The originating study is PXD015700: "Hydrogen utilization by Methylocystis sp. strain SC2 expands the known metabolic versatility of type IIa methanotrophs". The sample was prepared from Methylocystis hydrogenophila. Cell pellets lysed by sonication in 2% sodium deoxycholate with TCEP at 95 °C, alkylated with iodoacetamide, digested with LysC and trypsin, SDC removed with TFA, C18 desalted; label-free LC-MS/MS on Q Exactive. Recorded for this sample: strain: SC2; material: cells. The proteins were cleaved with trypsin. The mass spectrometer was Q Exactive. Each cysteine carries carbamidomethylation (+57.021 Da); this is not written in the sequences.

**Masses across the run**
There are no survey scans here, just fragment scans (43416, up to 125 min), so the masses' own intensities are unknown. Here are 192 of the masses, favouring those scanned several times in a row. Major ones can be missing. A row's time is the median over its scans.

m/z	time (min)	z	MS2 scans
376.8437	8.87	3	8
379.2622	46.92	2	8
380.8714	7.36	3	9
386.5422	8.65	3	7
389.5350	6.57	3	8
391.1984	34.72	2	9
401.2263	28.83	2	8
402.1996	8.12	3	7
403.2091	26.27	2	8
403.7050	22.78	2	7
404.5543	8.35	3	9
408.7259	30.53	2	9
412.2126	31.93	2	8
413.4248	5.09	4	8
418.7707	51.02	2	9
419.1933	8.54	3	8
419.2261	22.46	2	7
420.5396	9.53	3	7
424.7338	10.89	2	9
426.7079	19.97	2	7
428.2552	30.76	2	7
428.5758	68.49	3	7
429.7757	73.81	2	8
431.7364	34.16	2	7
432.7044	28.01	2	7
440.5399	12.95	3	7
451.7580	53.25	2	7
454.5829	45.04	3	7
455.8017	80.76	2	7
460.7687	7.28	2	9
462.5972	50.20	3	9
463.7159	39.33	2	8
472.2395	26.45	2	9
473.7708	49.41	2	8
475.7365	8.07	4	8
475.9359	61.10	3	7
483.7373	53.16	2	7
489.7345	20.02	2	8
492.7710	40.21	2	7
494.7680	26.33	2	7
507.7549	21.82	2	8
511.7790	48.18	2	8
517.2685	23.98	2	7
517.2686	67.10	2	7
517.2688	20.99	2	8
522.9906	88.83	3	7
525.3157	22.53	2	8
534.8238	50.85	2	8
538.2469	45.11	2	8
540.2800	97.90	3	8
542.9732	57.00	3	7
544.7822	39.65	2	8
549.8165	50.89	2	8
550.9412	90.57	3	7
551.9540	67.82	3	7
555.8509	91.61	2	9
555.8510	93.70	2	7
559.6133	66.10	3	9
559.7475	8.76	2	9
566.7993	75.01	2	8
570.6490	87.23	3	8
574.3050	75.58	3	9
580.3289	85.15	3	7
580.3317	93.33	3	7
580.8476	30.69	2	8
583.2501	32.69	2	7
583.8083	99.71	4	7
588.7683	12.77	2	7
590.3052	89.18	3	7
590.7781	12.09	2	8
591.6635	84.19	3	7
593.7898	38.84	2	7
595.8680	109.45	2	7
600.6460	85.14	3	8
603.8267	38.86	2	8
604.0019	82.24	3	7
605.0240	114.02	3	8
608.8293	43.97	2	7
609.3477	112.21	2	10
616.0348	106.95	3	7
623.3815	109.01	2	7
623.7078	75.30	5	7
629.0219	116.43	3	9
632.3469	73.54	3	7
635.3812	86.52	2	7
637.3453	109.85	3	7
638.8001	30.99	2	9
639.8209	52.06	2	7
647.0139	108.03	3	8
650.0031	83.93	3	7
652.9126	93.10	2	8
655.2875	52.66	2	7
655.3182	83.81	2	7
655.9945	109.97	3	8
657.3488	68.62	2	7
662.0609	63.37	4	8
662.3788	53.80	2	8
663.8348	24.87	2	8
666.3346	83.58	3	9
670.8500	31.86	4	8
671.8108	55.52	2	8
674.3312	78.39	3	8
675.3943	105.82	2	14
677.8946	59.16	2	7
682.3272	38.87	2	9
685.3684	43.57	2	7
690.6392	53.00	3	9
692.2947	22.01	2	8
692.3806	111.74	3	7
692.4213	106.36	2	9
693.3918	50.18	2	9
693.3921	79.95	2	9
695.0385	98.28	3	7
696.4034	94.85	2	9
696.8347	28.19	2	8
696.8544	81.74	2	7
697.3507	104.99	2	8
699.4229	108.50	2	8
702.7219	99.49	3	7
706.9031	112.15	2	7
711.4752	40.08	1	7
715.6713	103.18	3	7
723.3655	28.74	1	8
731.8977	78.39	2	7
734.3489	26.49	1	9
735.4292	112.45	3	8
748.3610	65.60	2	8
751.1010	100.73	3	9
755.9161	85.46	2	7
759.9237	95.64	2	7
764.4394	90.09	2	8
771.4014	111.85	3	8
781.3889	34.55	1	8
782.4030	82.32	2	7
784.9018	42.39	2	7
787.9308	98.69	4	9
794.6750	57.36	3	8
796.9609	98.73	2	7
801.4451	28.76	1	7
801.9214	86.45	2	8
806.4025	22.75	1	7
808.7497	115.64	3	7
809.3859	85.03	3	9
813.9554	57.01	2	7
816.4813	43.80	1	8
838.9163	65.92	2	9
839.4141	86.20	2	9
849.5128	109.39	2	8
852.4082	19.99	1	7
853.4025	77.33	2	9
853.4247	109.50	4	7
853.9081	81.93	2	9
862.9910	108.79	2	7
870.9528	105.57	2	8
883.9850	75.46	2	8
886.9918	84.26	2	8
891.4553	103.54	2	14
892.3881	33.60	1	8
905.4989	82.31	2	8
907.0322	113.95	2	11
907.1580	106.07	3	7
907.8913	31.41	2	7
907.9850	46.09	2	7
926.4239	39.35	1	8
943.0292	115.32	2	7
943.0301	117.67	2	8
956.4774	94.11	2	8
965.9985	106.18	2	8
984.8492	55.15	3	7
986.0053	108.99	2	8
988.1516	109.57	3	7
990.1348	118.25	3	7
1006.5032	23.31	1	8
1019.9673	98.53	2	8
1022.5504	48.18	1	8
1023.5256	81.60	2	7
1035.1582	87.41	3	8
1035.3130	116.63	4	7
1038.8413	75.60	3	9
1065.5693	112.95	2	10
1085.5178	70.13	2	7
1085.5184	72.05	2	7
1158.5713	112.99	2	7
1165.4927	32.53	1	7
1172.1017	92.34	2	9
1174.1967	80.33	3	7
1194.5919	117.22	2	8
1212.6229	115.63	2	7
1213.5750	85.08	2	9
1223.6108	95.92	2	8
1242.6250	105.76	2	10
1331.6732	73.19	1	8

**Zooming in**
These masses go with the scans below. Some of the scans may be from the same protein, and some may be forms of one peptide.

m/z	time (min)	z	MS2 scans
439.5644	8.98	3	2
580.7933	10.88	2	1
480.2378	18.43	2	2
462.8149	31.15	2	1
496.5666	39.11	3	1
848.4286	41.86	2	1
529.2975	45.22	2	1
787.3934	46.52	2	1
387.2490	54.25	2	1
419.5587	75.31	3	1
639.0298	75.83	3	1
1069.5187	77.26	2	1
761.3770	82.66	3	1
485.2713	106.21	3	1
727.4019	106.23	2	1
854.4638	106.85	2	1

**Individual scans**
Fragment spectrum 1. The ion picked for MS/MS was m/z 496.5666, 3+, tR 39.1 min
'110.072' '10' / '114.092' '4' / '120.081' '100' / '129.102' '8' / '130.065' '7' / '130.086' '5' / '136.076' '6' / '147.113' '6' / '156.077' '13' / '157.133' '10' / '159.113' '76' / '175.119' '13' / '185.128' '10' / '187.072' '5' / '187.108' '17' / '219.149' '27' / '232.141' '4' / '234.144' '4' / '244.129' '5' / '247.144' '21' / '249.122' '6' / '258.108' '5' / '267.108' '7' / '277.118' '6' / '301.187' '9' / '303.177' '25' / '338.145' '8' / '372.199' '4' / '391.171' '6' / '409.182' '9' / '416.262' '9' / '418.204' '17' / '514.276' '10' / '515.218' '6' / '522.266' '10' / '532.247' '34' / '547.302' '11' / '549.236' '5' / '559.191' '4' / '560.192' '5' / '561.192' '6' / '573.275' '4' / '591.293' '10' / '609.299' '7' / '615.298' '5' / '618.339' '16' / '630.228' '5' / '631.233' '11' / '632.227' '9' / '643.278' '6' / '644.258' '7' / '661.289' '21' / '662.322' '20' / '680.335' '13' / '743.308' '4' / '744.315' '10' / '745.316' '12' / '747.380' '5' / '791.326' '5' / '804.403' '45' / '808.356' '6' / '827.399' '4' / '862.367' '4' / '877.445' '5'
Call: none found

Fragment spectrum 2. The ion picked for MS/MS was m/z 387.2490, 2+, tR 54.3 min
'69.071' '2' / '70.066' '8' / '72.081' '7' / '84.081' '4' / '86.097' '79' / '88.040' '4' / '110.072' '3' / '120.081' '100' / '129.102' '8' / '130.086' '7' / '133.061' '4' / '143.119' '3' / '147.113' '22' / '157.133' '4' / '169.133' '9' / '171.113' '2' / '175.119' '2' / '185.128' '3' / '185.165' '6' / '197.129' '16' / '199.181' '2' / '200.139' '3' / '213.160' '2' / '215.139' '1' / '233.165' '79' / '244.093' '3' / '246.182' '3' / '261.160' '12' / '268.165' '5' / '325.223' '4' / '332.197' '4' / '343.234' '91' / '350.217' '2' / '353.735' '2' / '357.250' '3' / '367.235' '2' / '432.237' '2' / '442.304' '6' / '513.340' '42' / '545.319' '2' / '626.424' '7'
Call: FIAVPVK (prob. 99%)
Ion assignments:
ion	m/z
y1	147.113
y2	246.182
y3	343.234
y4	442.304
y5	513.340
y6	626.424
b2	261.160
b3	332.197
y1-H2O	129.102
y1-NH3	130.086
y3-H2O	325.223
a2	233.165
int. AV-CO	143.119
int. IA-CO	157.133
int. VP-CO	169.133
int. AV	171.113
int. IA	185.128
int. VP	197.129
int. AVP	268.165
int. AVPV	367.235
immonium P	70.066
immonium V	72.081
immonium K-NH3	84.081
immonium L/I	86.097
immonium F	120.081

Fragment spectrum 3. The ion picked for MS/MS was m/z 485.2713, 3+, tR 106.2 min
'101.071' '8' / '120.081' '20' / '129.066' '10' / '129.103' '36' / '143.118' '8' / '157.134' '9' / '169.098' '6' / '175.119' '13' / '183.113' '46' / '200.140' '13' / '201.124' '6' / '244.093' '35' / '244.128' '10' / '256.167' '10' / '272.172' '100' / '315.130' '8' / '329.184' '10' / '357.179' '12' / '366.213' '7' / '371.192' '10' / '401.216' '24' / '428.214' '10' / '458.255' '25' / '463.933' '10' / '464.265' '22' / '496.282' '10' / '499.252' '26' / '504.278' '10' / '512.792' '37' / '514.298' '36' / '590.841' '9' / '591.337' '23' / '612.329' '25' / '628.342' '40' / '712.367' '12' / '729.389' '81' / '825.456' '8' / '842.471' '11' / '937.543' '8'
Call: AGDLAALLTNLEPR (prob. 99%)
Ion assignments:
ion	m/z
y1	175.119
y2	272.172
y3	401.216
y4	514.298
y5	628.342
y6	729.389
y7	842.471
b2	129.066
b3	244.093
b4	357.179
b5	428.214
b6	499.252
y6-NH3	712.367
y8-H2O	937.543
a2	101.071
a4	329.184
int. LAA	256.167
int. DLAA	371.192

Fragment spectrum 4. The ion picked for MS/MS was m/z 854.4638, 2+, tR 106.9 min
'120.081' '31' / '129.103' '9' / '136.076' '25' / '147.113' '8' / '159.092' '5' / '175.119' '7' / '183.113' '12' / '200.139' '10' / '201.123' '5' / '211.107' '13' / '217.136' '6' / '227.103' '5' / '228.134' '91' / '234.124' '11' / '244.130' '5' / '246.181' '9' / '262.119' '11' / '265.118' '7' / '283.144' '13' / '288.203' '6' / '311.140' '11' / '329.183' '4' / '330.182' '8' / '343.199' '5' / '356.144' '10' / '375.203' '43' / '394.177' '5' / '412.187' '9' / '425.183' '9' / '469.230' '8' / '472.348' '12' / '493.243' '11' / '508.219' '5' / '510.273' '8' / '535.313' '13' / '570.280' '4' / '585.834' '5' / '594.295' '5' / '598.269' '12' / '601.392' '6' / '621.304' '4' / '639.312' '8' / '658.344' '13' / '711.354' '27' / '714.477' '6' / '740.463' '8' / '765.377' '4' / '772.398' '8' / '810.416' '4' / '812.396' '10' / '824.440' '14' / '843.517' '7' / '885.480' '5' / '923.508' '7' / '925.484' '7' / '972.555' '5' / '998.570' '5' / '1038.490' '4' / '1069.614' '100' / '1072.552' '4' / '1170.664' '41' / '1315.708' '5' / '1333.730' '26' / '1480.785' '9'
Call: LNFYTPEELELIVK (prob. 99%)
Ion assignments:
ion	m/z
y1	147.113
y2	246.181
y4	472.348
y5	601.392
y6	714.477
y7	843.517
y8	972.555
y9	1069.614
y9 2+	535.313
y10	1170.664
y10 2+	585.834
y11	1333.730
y12	1480.785
b2	228.134
b3	375.203
b5	639.312
y1-H2O	129.103
y11-H2O	1315.708
b2-NH3	211.107
b5-H2O	621.304
a2	200.139
int. PE	227.103
int. NF-CO	234.124
int. NF	262.119
int. YT	265.118
int. FY-CO	283.144
int. FY	311.140
int. PEE	356.144
int. FYT-H2O	394.177
int. FYT	412.187
int. NFY	425.183
int. PEEL	469.230
int. PEELE	598.269
int. PEELEL	711.354
immonium F	120.081
immonium Y	136.076

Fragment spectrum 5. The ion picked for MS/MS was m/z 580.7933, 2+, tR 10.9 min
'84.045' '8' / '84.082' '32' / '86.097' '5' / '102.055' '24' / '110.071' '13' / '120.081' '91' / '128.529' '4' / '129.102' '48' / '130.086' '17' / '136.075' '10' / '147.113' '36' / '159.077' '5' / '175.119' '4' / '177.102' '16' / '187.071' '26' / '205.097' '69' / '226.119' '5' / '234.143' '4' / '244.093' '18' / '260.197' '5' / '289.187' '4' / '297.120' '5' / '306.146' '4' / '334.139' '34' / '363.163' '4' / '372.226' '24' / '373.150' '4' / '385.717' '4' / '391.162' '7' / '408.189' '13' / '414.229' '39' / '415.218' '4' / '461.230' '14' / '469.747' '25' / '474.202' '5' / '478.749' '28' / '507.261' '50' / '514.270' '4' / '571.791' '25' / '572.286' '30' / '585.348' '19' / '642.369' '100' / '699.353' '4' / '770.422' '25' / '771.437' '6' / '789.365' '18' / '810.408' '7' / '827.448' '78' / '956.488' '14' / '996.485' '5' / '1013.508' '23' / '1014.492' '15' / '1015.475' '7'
Call: FGEGQGGRPQK (prob. 99%)
Ion assignments:
ion	m/z
y1	147.113
y3	372.226
y5	585.348
y6	642.369
y7	770.422
y7 2+	385.717
y8	827.448
y8 2+	414.229
y9	956.488
y9 2+	478.749
y10	1013.508
y10 2+	507.261
b2	205.097
b3	334.139
b4	391.162
b8	789.365
y1-H2O	129.102
y1-NH3	130.086
y9-H2O 2+	469.747
y10-NH3	996.485
b4-H2O	373.150
a2	177.102
a3	306.146
precursor-H2O 2+	571.791
precursor-NH3 2+	572.286
int. GE-CO	159.077
int. GE	187.071
int. PQ	226.119
int. GEG	244.093
immonium E-H2O	84.045
immonium K-NH3	84.082
immonium E	102.055
immonium F	120.081

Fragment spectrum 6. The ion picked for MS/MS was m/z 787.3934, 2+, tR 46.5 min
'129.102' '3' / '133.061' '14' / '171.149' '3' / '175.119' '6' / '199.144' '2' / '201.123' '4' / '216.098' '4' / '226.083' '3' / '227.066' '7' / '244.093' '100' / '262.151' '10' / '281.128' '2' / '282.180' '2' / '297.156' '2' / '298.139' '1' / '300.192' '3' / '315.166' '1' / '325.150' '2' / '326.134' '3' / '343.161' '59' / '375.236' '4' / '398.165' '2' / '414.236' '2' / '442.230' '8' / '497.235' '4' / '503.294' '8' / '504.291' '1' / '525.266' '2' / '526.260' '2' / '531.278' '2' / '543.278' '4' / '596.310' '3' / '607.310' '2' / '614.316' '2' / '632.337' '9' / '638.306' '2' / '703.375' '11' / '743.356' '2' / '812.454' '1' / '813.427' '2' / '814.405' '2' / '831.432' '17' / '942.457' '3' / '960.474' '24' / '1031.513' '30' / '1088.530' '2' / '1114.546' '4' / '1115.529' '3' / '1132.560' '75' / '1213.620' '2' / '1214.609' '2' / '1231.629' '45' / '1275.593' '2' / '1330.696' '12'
Call: DQVVTAEQAEQLSR (prob. 99%)
Ion assignments:
ion	m/z
y1	175.119
y2	262.151
y3	375.236
y4	503.294
y5	632.337
y6	703.375
y7	831.432
y8	960.474
y9	1031.513
y10	1132.560
y11	1231.629
y12	1330.696
b2	244.093
b3	343.161
b4	442.230
b5	543.278
b6	614.316
b7	743.356
b9	942.457
y7-H2O	813.427
y7-NH3	814.405
y10-H2O	1114.546
y10-NH3	1115.529
y11-H2O	1213.620
y11-NH3	1214.609
y11-H2O 2+	607.310
b2-H2O	226.083
b2-NH3	227.066
b3-H2O	325.150
b3-NH3	326.134
b5-H2O	525.266
b6-H2O	596.310
a2	216.098
a3	315.166
a4	414.236
int. VV-CO	171.149
int. VV	199.144
int. VT	201.123
int. VVT-H2O	282.180
int. VVT	300.192

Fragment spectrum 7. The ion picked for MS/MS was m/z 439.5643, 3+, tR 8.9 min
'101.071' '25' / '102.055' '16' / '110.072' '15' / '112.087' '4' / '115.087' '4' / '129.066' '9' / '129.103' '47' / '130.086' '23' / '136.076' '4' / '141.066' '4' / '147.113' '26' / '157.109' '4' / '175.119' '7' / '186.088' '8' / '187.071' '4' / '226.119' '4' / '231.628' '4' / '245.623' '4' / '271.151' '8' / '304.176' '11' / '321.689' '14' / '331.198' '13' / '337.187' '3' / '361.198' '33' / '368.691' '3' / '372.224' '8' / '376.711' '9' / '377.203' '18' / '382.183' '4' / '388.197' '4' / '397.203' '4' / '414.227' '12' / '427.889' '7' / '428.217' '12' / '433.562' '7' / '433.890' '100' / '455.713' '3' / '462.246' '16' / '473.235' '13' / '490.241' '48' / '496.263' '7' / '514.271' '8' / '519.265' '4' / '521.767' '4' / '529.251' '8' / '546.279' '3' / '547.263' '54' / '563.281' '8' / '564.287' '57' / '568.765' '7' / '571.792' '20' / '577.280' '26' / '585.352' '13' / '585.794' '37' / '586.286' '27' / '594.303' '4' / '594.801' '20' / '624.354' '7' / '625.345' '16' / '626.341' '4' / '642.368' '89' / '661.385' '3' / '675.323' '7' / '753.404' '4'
Compared with scan 5, the neutral mass is about 156.10 Da heavier. Shared peaks include that scan's y1, y3, y5, y6 and y8 2+. Moved by the same mass: scan 5's b2 to 361.198 (b3 here), b3 to 490.241 (b4 here), b4 to 547.263 (b5 here).
Call: RFGEGQGGRPQK (prob. 99%)
Ion assignments:
ion	m/z
y1	147.113
y3	372.224
y5	585.352
y6	642.368
y6 2+	321.689
y8 2+	414.227
b2	304.176
b3	361.198
b4	490.241
b4 2+	245.623
b5	547.263
b6	675.323
b9 2+	473.235
b10 2+	521.767
b11 2+	585.794
y1-H2O	129.103
y1-NH3	130.086
y6-NH3	625.345
y7-NH3	753.404
y7-NH3 2+	377.203
y11-H2O 2+	571.792
b5-H2O	529.251
b11-NH3 2+	577.280
a4	462.246
a5	519.265
precursor-H2O 3+	433.562
precursor-NH3 3+	433.890
int. GQ	186.088
int. GE	187.071
int. PQ	226.119
int. GGR	271.151
immonium Q	101.071
immonium E	102.055
immonium R-NH3	112.087

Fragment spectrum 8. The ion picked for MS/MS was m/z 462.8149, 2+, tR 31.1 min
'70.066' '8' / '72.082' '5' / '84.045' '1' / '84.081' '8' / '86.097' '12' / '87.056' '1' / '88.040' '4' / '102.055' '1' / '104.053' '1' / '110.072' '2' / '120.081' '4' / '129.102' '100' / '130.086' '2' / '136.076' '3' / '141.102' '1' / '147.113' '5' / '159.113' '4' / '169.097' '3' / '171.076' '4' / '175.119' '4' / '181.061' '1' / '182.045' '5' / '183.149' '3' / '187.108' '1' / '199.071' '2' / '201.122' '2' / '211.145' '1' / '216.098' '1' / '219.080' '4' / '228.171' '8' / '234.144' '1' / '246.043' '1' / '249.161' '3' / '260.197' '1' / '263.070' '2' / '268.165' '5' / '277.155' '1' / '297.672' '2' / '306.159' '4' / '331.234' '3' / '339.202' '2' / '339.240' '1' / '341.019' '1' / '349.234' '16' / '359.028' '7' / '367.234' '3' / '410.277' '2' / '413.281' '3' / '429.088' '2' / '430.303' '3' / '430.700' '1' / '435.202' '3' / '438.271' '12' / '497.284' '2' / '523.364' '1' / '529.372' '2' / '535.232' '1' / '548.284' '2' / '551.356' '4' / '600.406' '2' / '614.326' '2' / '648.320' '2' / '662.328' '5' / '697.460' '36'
Call: VKPAVVAIK (prob. 99%)
Ion assignments:
ion	m/z
y1	147.113
y2	260.197
y3	331.234
y4	430.303
y5	529.372
y6	600.406
y7	697.460
y7 2+	349.234
y8 2+	413.281
b2	228.171
y1-H2O	129.102
y1-NH3	130.086
b2-NH3	211.145
int. PAV	268.165
int. PAVV	367.234
int. PAVVA	438.271
int. PAVVAI	551.356
immonium P	70.066
immonium V	72.082
immonium K-NH3	84.081
immonium L/I	86.097

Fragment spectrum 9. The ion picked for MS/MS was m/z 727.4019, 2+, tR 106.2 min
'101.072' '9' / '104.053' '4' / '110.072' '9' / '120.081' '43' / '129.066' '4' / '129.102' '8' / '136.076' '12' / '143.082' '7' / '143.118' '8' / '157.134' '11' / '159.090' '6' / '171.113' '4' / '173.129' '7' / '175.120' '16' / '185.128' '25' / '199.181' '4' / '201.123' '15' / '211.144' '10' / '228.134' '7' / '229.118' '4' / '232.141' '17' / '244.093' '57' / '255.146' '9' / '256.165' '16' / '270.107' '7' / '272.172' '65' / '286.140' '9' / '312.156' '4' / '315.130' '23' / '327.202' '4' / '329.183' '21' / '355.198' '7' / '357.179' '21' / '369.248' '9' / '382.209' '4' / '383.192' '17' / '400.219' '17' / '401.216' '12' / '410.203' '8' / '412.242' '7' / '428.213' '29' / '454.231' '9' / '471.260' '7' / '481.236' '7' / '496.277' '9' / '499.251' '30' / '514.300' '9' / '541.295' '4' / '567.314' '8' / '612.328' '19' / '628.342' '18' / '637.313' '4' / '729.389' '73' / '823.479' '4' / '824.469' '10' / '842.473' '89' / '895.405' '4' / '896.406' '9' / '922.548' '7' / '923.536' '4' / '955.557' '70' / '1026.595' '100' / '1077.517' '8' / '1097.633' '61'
Same neutral mass as scan 3, in a different charge state and at about the same time. Recurring here: scan 3's b6, y1, y2, y3, y4, y5, y6 and y7.
Call: AGDLAALLTNLEPR (prob. 99%)
Ion assignments:
ion	m/z
y1	175.120
y2	272.172
y3	401.216
y4	514.300
y5	628.342
y6	729.389
y7	842.473
y8	955.557
y9	1026.595
y10	1097.633
b2	129.066
b3	244.093
b4	357.179
b5	428.213
b6	499.251
y2-NH3	255.146
y7-H2O	824.469
b5-H2O	410.203
b6-H2O	481.236
a2	101.072
a4	329.183
a5	400.219
int. AA	143.082
int. LA-CO	157.134
int. LA	185.128
int. DL-CO	201.123
int. NL	228.134
int. DL	229.118
int. LAA	256.165
int. GDL	286.140
int. LAAL	369.248
int. NLEP	454.231

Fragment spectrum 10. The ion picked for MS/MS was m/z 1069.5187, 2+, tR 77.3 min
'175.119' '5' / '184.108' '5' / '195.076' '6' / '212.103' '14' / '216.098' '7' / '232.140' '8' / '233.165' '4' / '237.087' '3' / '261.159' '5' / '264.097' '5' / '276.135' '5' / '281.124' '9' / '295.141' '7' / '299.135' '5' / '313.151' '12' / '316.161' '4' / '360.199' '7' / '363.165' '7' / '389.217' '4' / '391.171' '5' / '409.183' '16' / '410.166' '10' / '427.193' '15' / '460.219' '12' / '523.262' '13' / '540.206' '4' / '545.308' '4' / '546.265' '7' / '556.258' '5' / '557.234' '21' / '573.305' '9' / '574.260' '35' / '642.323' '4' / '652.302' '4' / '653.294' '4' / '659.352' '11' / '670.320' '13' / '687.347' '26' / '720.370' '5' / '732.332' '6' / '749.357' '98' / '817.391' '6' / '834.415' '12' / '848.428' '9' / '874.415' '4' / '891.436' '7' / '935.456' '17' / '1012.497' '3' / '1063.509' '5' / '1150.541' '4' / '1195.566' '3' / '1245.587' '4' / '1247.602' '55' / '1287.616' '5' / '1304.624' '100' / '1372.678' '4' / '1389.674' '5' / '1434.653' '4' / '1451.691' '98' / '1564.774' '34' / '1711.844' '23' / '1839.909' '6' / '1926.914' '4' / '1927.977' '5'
Call: NPSQFIFGPSQSVPEYQGR (prob. 99%)
Ion assignments:
ion	m/z
y1	175.119
y2	232.140
y3	360.199
y4	523.262
y5	652.302
y6	749.357
y7	848.428
y8	935.456
y9	1063.509
y10	1150.541
y11	1247.602
y12	1304.624
y13	1451.691
y14	1564.774
y15	1711.844
y16	1839.909
y18 2+	1012.497
b2	212.103
b3	299.135
b4	427.193
b5	574.260
b6	687.347
b7	834.415
b8	891.436
b13	1389.674
y6-NH3	732.332
y13-NH3	1434.653
b2-NH3	195.076
b3-H2O	281.124
b4-H2O	409.183
b4-NH3	410.166
b5-NH3	557.234
b6-NH3	670.320
b7-NH3	817.391
b8-NH3	874.415
a2	184.108
a5	546.265
a6	659.352
int. SQ	216.098
int. FI-CO	233.165
int. FI	261.159
int. QF	276.135
int. PSQ-H2O	295.141
int. PSQ	313.151
int. SQF	363.165
int. QFI	389.217
int. PSQF	460.219
int. PSQFI	573.305
int. PSQFIF	720.370

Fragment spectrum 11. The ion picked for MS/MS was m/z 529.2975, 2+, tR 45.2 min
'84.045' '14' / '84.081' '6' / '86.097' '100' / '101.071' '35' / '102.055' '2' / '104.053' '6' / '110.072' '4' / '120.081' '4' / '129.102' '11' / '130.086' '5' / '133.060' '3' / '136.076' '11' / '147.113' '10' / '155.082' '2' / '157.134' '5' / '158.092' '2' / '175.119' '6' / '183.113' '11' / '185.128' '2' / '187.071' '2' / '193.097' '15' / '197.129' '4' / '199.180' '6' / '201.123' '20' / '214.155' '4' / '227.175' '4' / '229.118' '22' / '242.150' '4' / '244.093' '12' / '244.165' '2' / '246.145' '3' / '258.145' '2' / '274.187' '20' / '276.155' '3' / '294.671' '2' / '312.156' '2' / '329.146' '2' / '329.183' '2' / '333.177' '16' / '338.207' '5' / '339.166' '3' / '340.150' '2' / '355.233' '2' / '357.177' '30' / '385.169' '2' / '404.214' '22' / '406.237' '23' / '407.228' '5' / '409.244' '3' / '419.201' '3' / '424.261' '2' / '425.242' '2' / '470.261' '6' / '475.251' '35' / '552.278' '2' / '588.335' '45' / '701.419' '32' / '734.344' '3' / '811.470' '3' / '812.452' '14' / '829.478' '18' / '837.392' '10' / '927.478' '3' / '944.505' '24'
Call: LDQLLAAGEK (prob. 99%)
Ion assignments:
ion	m/z
y1	147.113
y2	276.155
y3	333.177
y4	404.214
y5	475.251
y6	588.335
y6 2+	294.671
y7	701.419
y8	829.478
y9	944.505
b2	229.118
b3	357.177
b4	470.261
y1-H2O	129.102
y1-NH3	130.086
y2-H2O	258.145
y8-H2O	811.470
y8-NH3	812.452
y8-H2O 2+	406.237
y9-NH3	927.478
b3-H2O	339.166
b3-NH3	340.150
a2	201.123
a3	329.183
int. LA-CO	157.134
int. LA	185.128
int. GE	187.071
int. LL-CO	199.180
int. QL-CO	214.155
int. LL	227.175
int. QL	242.150
int. DQ	244.093
int. AAGE	329.146
int. QLL	355.233
immonium E-H2O	84.045
immonium K-NH3	84.081
immonium L/I	86.097
immonium Q	101.071
immonium E	102.055

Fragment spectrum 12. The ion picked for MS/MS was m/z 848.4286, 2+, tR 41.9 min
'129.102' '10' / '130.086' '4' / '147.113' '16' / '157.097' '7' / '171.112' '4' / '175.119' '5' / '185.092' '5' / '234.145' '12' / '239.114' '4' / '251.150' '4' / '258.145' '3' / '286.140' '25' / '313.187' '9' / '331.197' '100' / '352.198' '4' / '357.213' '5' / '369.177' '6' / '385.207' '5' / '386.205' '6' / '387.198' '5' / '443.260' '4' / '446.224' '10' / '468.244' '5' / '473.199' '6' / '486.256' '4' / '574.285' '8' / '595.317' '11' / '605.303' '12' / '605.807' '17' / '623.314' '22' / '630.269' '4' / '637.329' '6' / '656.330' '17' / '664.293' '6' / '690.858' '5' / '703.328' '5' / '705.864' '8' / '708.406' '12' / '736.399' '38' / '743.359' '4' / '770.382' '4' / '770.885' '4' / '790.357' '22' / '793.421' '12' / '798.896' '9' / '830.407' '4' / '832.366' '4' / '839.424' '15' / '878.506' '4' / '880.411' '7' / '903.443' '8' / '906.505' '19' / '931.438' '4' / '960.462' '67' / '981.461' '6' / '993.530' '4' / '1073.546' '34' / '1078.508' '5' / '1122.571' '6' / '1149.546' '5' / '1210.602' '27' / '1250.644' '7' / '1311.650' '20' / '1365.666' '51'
Call: VGEVTHLGISEQDPSK (prob. 99%)
Ion assignments:
ion	m/z
y1	147.113
y2	234.145
y3	331.197
y4	446.224
y5	574.285
y6	703.328
y7	790.357
y8	903.443
y9	960.462
y10	1073.546
y11	1210.602
y11 2+	605.807
y12	1311.650
y12 2+	656.330
y13 2+	705.864
y14 2+	770.382
y15 2+	798.896
b2	157.097
b3	286.140
b4	385.207
b5	486.256
b6	623.314
b7	736.399
b8	793.421
b9	906.505
b10	993.530
b11	1122.571
b12	1250.644
b13	1365.666
y1-NH3	130.086
y3-H2O	313.187
b5-H2O	468.244
b6-H2O	605.303
a2	129.102
a3	258.145
a4	357.213
a6	595.317
a7	708.406
a9	878.506
precursor-H2O 2+	839.424
int. LG	171.112
int. PS	185.092
int. TH	239.114
int. HL	251.150
int. THL	352.198
y14 2+ isotope	770.885

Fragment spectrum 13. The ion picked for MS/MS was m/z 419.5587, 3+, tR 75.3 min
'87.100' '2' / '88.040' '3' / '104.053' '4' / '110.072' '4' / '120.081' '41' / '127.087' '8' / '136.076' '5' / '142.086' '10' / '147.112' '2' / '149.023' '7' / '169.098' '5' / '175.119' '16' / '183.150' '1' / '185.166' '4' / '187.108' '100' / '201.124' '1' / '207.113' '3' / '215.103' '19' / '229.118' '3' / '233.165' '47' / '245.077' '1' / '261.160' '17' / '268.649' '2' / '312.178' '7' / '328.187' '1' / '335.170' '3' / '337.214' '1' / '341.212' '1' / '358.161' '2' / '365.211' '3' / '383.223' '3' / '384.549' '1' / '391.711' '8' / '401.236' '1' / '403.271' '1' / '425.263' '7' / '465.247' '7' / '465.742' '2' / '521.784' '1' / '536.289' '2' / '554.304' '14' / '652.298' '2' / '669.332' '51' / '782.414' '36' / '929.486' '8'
Call: DVLFIDEIHR (prob. 99%)
Ion assignments:
ion	m/z
y1	175.119
y2	312.178
y3	425.263
y4	554.304
y5	669.332
y5 2+	335.170
y6	782.414
y6 2+	391.711
y7	929.486
y7 2+	465.247
y8 2+	521.784
b2	215.103
b3	328.187
y4-H2O	536.289
y4-H2O 2+	268.649
a1	88.040
a2	187.108
int. ID-CO	201.124
int. ID	229.118
int. LF-CO	233.165
int. DE	245.077
int. LF	261.160
int. IDE	358.161
immonium H	110.072
immonium F	120.081

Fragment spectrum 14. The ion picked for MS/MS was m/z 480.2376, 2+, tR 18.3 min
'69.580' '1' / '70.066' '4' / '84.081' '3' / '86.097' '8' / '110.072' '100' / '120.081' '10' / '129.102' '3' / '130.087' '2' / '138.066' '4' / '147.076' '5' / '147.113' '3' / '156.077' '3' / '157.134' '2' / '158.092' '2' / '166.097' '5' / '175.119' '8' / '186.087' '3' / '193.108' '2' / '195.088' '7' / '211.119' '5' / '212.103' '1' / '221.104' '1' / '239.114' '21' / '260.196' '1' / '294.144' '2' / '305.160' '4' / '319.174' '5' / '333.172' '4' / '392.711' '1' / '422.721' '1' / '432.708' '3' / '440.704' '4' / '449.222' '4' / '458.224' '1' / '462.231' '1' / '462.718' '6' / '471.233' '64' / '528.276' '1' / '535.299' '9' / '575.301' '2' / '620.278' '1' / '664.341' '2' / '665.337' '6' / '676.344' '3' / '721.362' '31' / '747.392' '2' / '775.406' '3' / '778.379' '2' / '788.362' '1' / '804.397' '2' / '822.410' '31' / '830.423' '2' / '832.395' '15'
Call: HTGEGGVFR (prob. 99%)
Ion assignments:
ion	m/z
y1	175.119
y5	535.299
y6	664.341
y7	721.362
y8	822.410
b2	239.114
y1-NH3	158.092
y2-NH3	305.160
y8-H2O	804.397
b2-H2O	221.104
b7-H2O	620.278
a2	211.119
precursor-H2O 2+	471.233
immonium H	110.072
immonium F	120.081

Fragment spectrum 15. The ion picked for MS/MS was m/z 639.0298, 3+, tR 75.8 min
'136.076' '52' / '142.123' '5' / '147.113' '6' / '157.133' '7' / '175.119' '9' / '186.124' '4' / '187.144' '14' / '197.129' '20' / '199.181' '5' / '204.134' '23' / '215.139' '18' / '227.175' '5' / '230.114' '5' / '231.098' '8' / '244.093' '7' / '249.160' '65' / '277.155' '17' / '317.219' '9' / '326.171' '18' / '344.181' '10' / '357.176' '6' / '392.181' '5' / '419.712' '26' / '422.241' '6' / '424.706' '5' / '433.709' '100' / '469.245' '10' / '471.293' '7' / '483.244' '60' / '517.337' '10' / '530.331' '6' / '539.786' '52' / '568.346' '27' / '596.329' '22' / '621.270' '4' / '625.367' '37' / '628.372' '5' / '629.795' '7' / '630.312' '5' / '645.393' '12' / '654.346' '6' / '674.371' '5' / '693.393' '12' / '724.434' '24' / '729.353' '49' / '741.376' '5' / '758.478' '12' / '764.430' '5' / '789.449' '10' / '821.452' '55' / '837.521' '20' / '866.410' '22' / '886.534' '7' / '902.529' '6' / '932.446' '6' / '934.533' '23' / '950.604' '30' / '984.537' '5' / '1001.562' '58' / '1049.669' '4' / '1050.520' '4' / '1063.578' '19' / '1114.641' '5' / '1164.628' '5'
Call: TRGDALDHVLLVGPPGLGK (prob. 99%)
Ion assignments:
ion	m/z
y1	147.113
y2	204.134
y3	317.219
y5	471.293
y6	568.346
y7	625.367
y8	724.434
y9	837.521
y10	950.604
y11	1049.669
b7	729.353
b8	866.410
b8 2+	433.709
b9 2+	483.244
b10 2+	539.786
b11 2+	596.329
b13 2+	674.371
y2-H2O	186.124
b8-H2O 2+	424.706
int. LL-CO	199.181
int. LL	227.175
int. GDA	244.093
int. GDAL	357.176
int. PPGLG	422.241
Likely also present: YIDQIQSLIGK (2+), giving b2 277.155, b3 392.181, y5 517.337, y6 645.393, y7 758.478, y8 886.534, y9 1001.562, y10 1114.641

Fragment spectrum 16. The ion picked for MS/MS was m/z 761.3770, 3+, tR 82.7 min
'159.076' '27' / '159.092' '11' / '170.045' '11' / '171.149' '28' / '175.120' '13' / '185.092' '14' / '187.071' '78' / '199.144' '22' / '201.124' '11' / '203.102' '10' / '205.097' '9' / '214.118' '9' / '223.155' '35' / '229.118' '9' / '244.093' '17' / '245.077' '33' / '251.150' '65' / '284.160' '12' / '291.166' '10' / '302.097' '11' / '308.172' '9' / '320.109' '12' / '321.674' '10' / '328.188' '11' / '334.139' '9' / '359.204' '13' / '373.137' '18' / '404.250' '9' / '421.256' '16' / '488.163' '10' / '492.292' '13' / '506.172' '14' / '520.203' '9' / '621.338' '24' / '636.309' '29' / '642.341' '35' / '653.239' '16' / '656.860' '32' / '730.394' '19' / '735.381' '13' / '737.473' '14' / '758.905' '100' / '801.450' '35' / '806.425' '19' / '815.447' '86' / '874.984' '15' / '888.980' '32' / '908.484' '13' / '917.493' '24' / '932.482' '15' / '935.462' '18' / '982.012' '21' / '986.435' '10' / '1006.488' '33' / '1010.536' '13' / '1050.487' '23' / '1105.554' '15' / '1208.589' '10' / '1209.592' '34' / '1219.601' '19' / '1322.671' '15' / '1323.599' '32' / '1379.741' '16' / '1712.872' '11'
Call: HLGLAEPARPAAQFGLFGEGED (prob. 99%)
Ion assignments:
ion	m/z
y3	320.109
y5	506.172
y6	653.239
b2	251.150
b3	308.172
b4	421.256
b5	492.292
b6	621.338
b13 2+	656.860
b14 2+	730.394
b15 2+	758.905
b16 2+	815.447
b17 2+	888.980
b18 2+	917.493
b19 2+	982.012
y2-H2O	245.077
y3-H2O	302.097
y5-H2O	488.163
b18-H2O 2+	908.484
a2	223.155
int. GE-CO	159.076
int. GE	187.071
int. FG	205.097
int. GEG	244.093
int. FGE	334.139
int. GEGE	373.137

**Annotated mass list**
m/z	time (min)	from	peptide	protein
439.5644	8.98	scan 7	RFGEGQGGRPQK	Probable periplasmic serine endoprotease DegP-like (A0ABX6EM59)
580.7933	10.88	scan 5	FGEGQGGRPQK	Probable periplasmic serine endoprotease DegP-like (A0ABX6EM59)
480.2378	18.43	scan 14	HTGEGGVFR	Uncharacterized protein (A0ABX6EIM1)
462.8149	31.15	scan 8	VKPAVVAIK	Probable periplasmic serine endoprotease DegP-like (A0ABX6EM59)
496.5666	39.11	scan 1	no label	-
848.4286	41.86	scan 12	VGEVTHLGISEQDPSK	MCE family protein (A0ABX6EKI5)
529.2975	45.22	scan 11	LDQLLAAGEK	MCE family protein (A0ABX6EKI5)
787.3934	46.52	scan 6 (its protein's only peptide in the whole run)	DQVVTAEQAEQLSR	DUF2865 domain-containing protein (A0ABX6EGJ7) (rests on one peptide)
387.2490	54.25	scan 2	FIAVPVK	Probable periplasmic serine endoprotease DegP-like (A0ABX6EM59)
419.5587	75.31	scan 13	DVLFIDEIHR	ruvB
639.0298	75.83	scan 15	TRGDALDHVLLVGPPGLGK	ruvB
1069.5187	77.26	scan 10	NPSQFIFGPSQSVPEYQGR	MCE family protein (A0ABX6EKI5)
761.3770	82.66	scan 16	HLGLAEPARPAAQFGLFGEGED	ruvB
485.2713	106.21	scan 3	AGDLAALLTNLEPR	ruvB
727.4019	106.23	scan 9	AGDLAALLTNLEPR	ruvB
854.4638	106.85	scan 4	LNFYTPEELELIVK	ruvB

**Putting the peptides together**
- Scans 2, 5, 7 and 8: 4 peptides of Probable periplasmic serine endoprotease DegP-like (F7D13_03825, A0ABX6EM59, Methylocystis rosea). These scans cover residues 46-54, 84-95 and 472-478 of its 482 residues.
- Scans 3, 4, 9, 13, 15 and 16: 5 peptides of Holliday junction branch migration complex subunit RuvB (ruvB, A0A3G8M5F7, Methylocystis rosea). These scans cover residues 53-71, 97-120, 184-197 and 330-351 of its 351 residues.
- Scans 10, 11 and 12: 3 peptides of MCE family protein (F7D13_10395, A0ABX6EKI5, Methylocystis rosea). These scans cover residues 63-78, 214-223 and 282-300 of its 300 residues.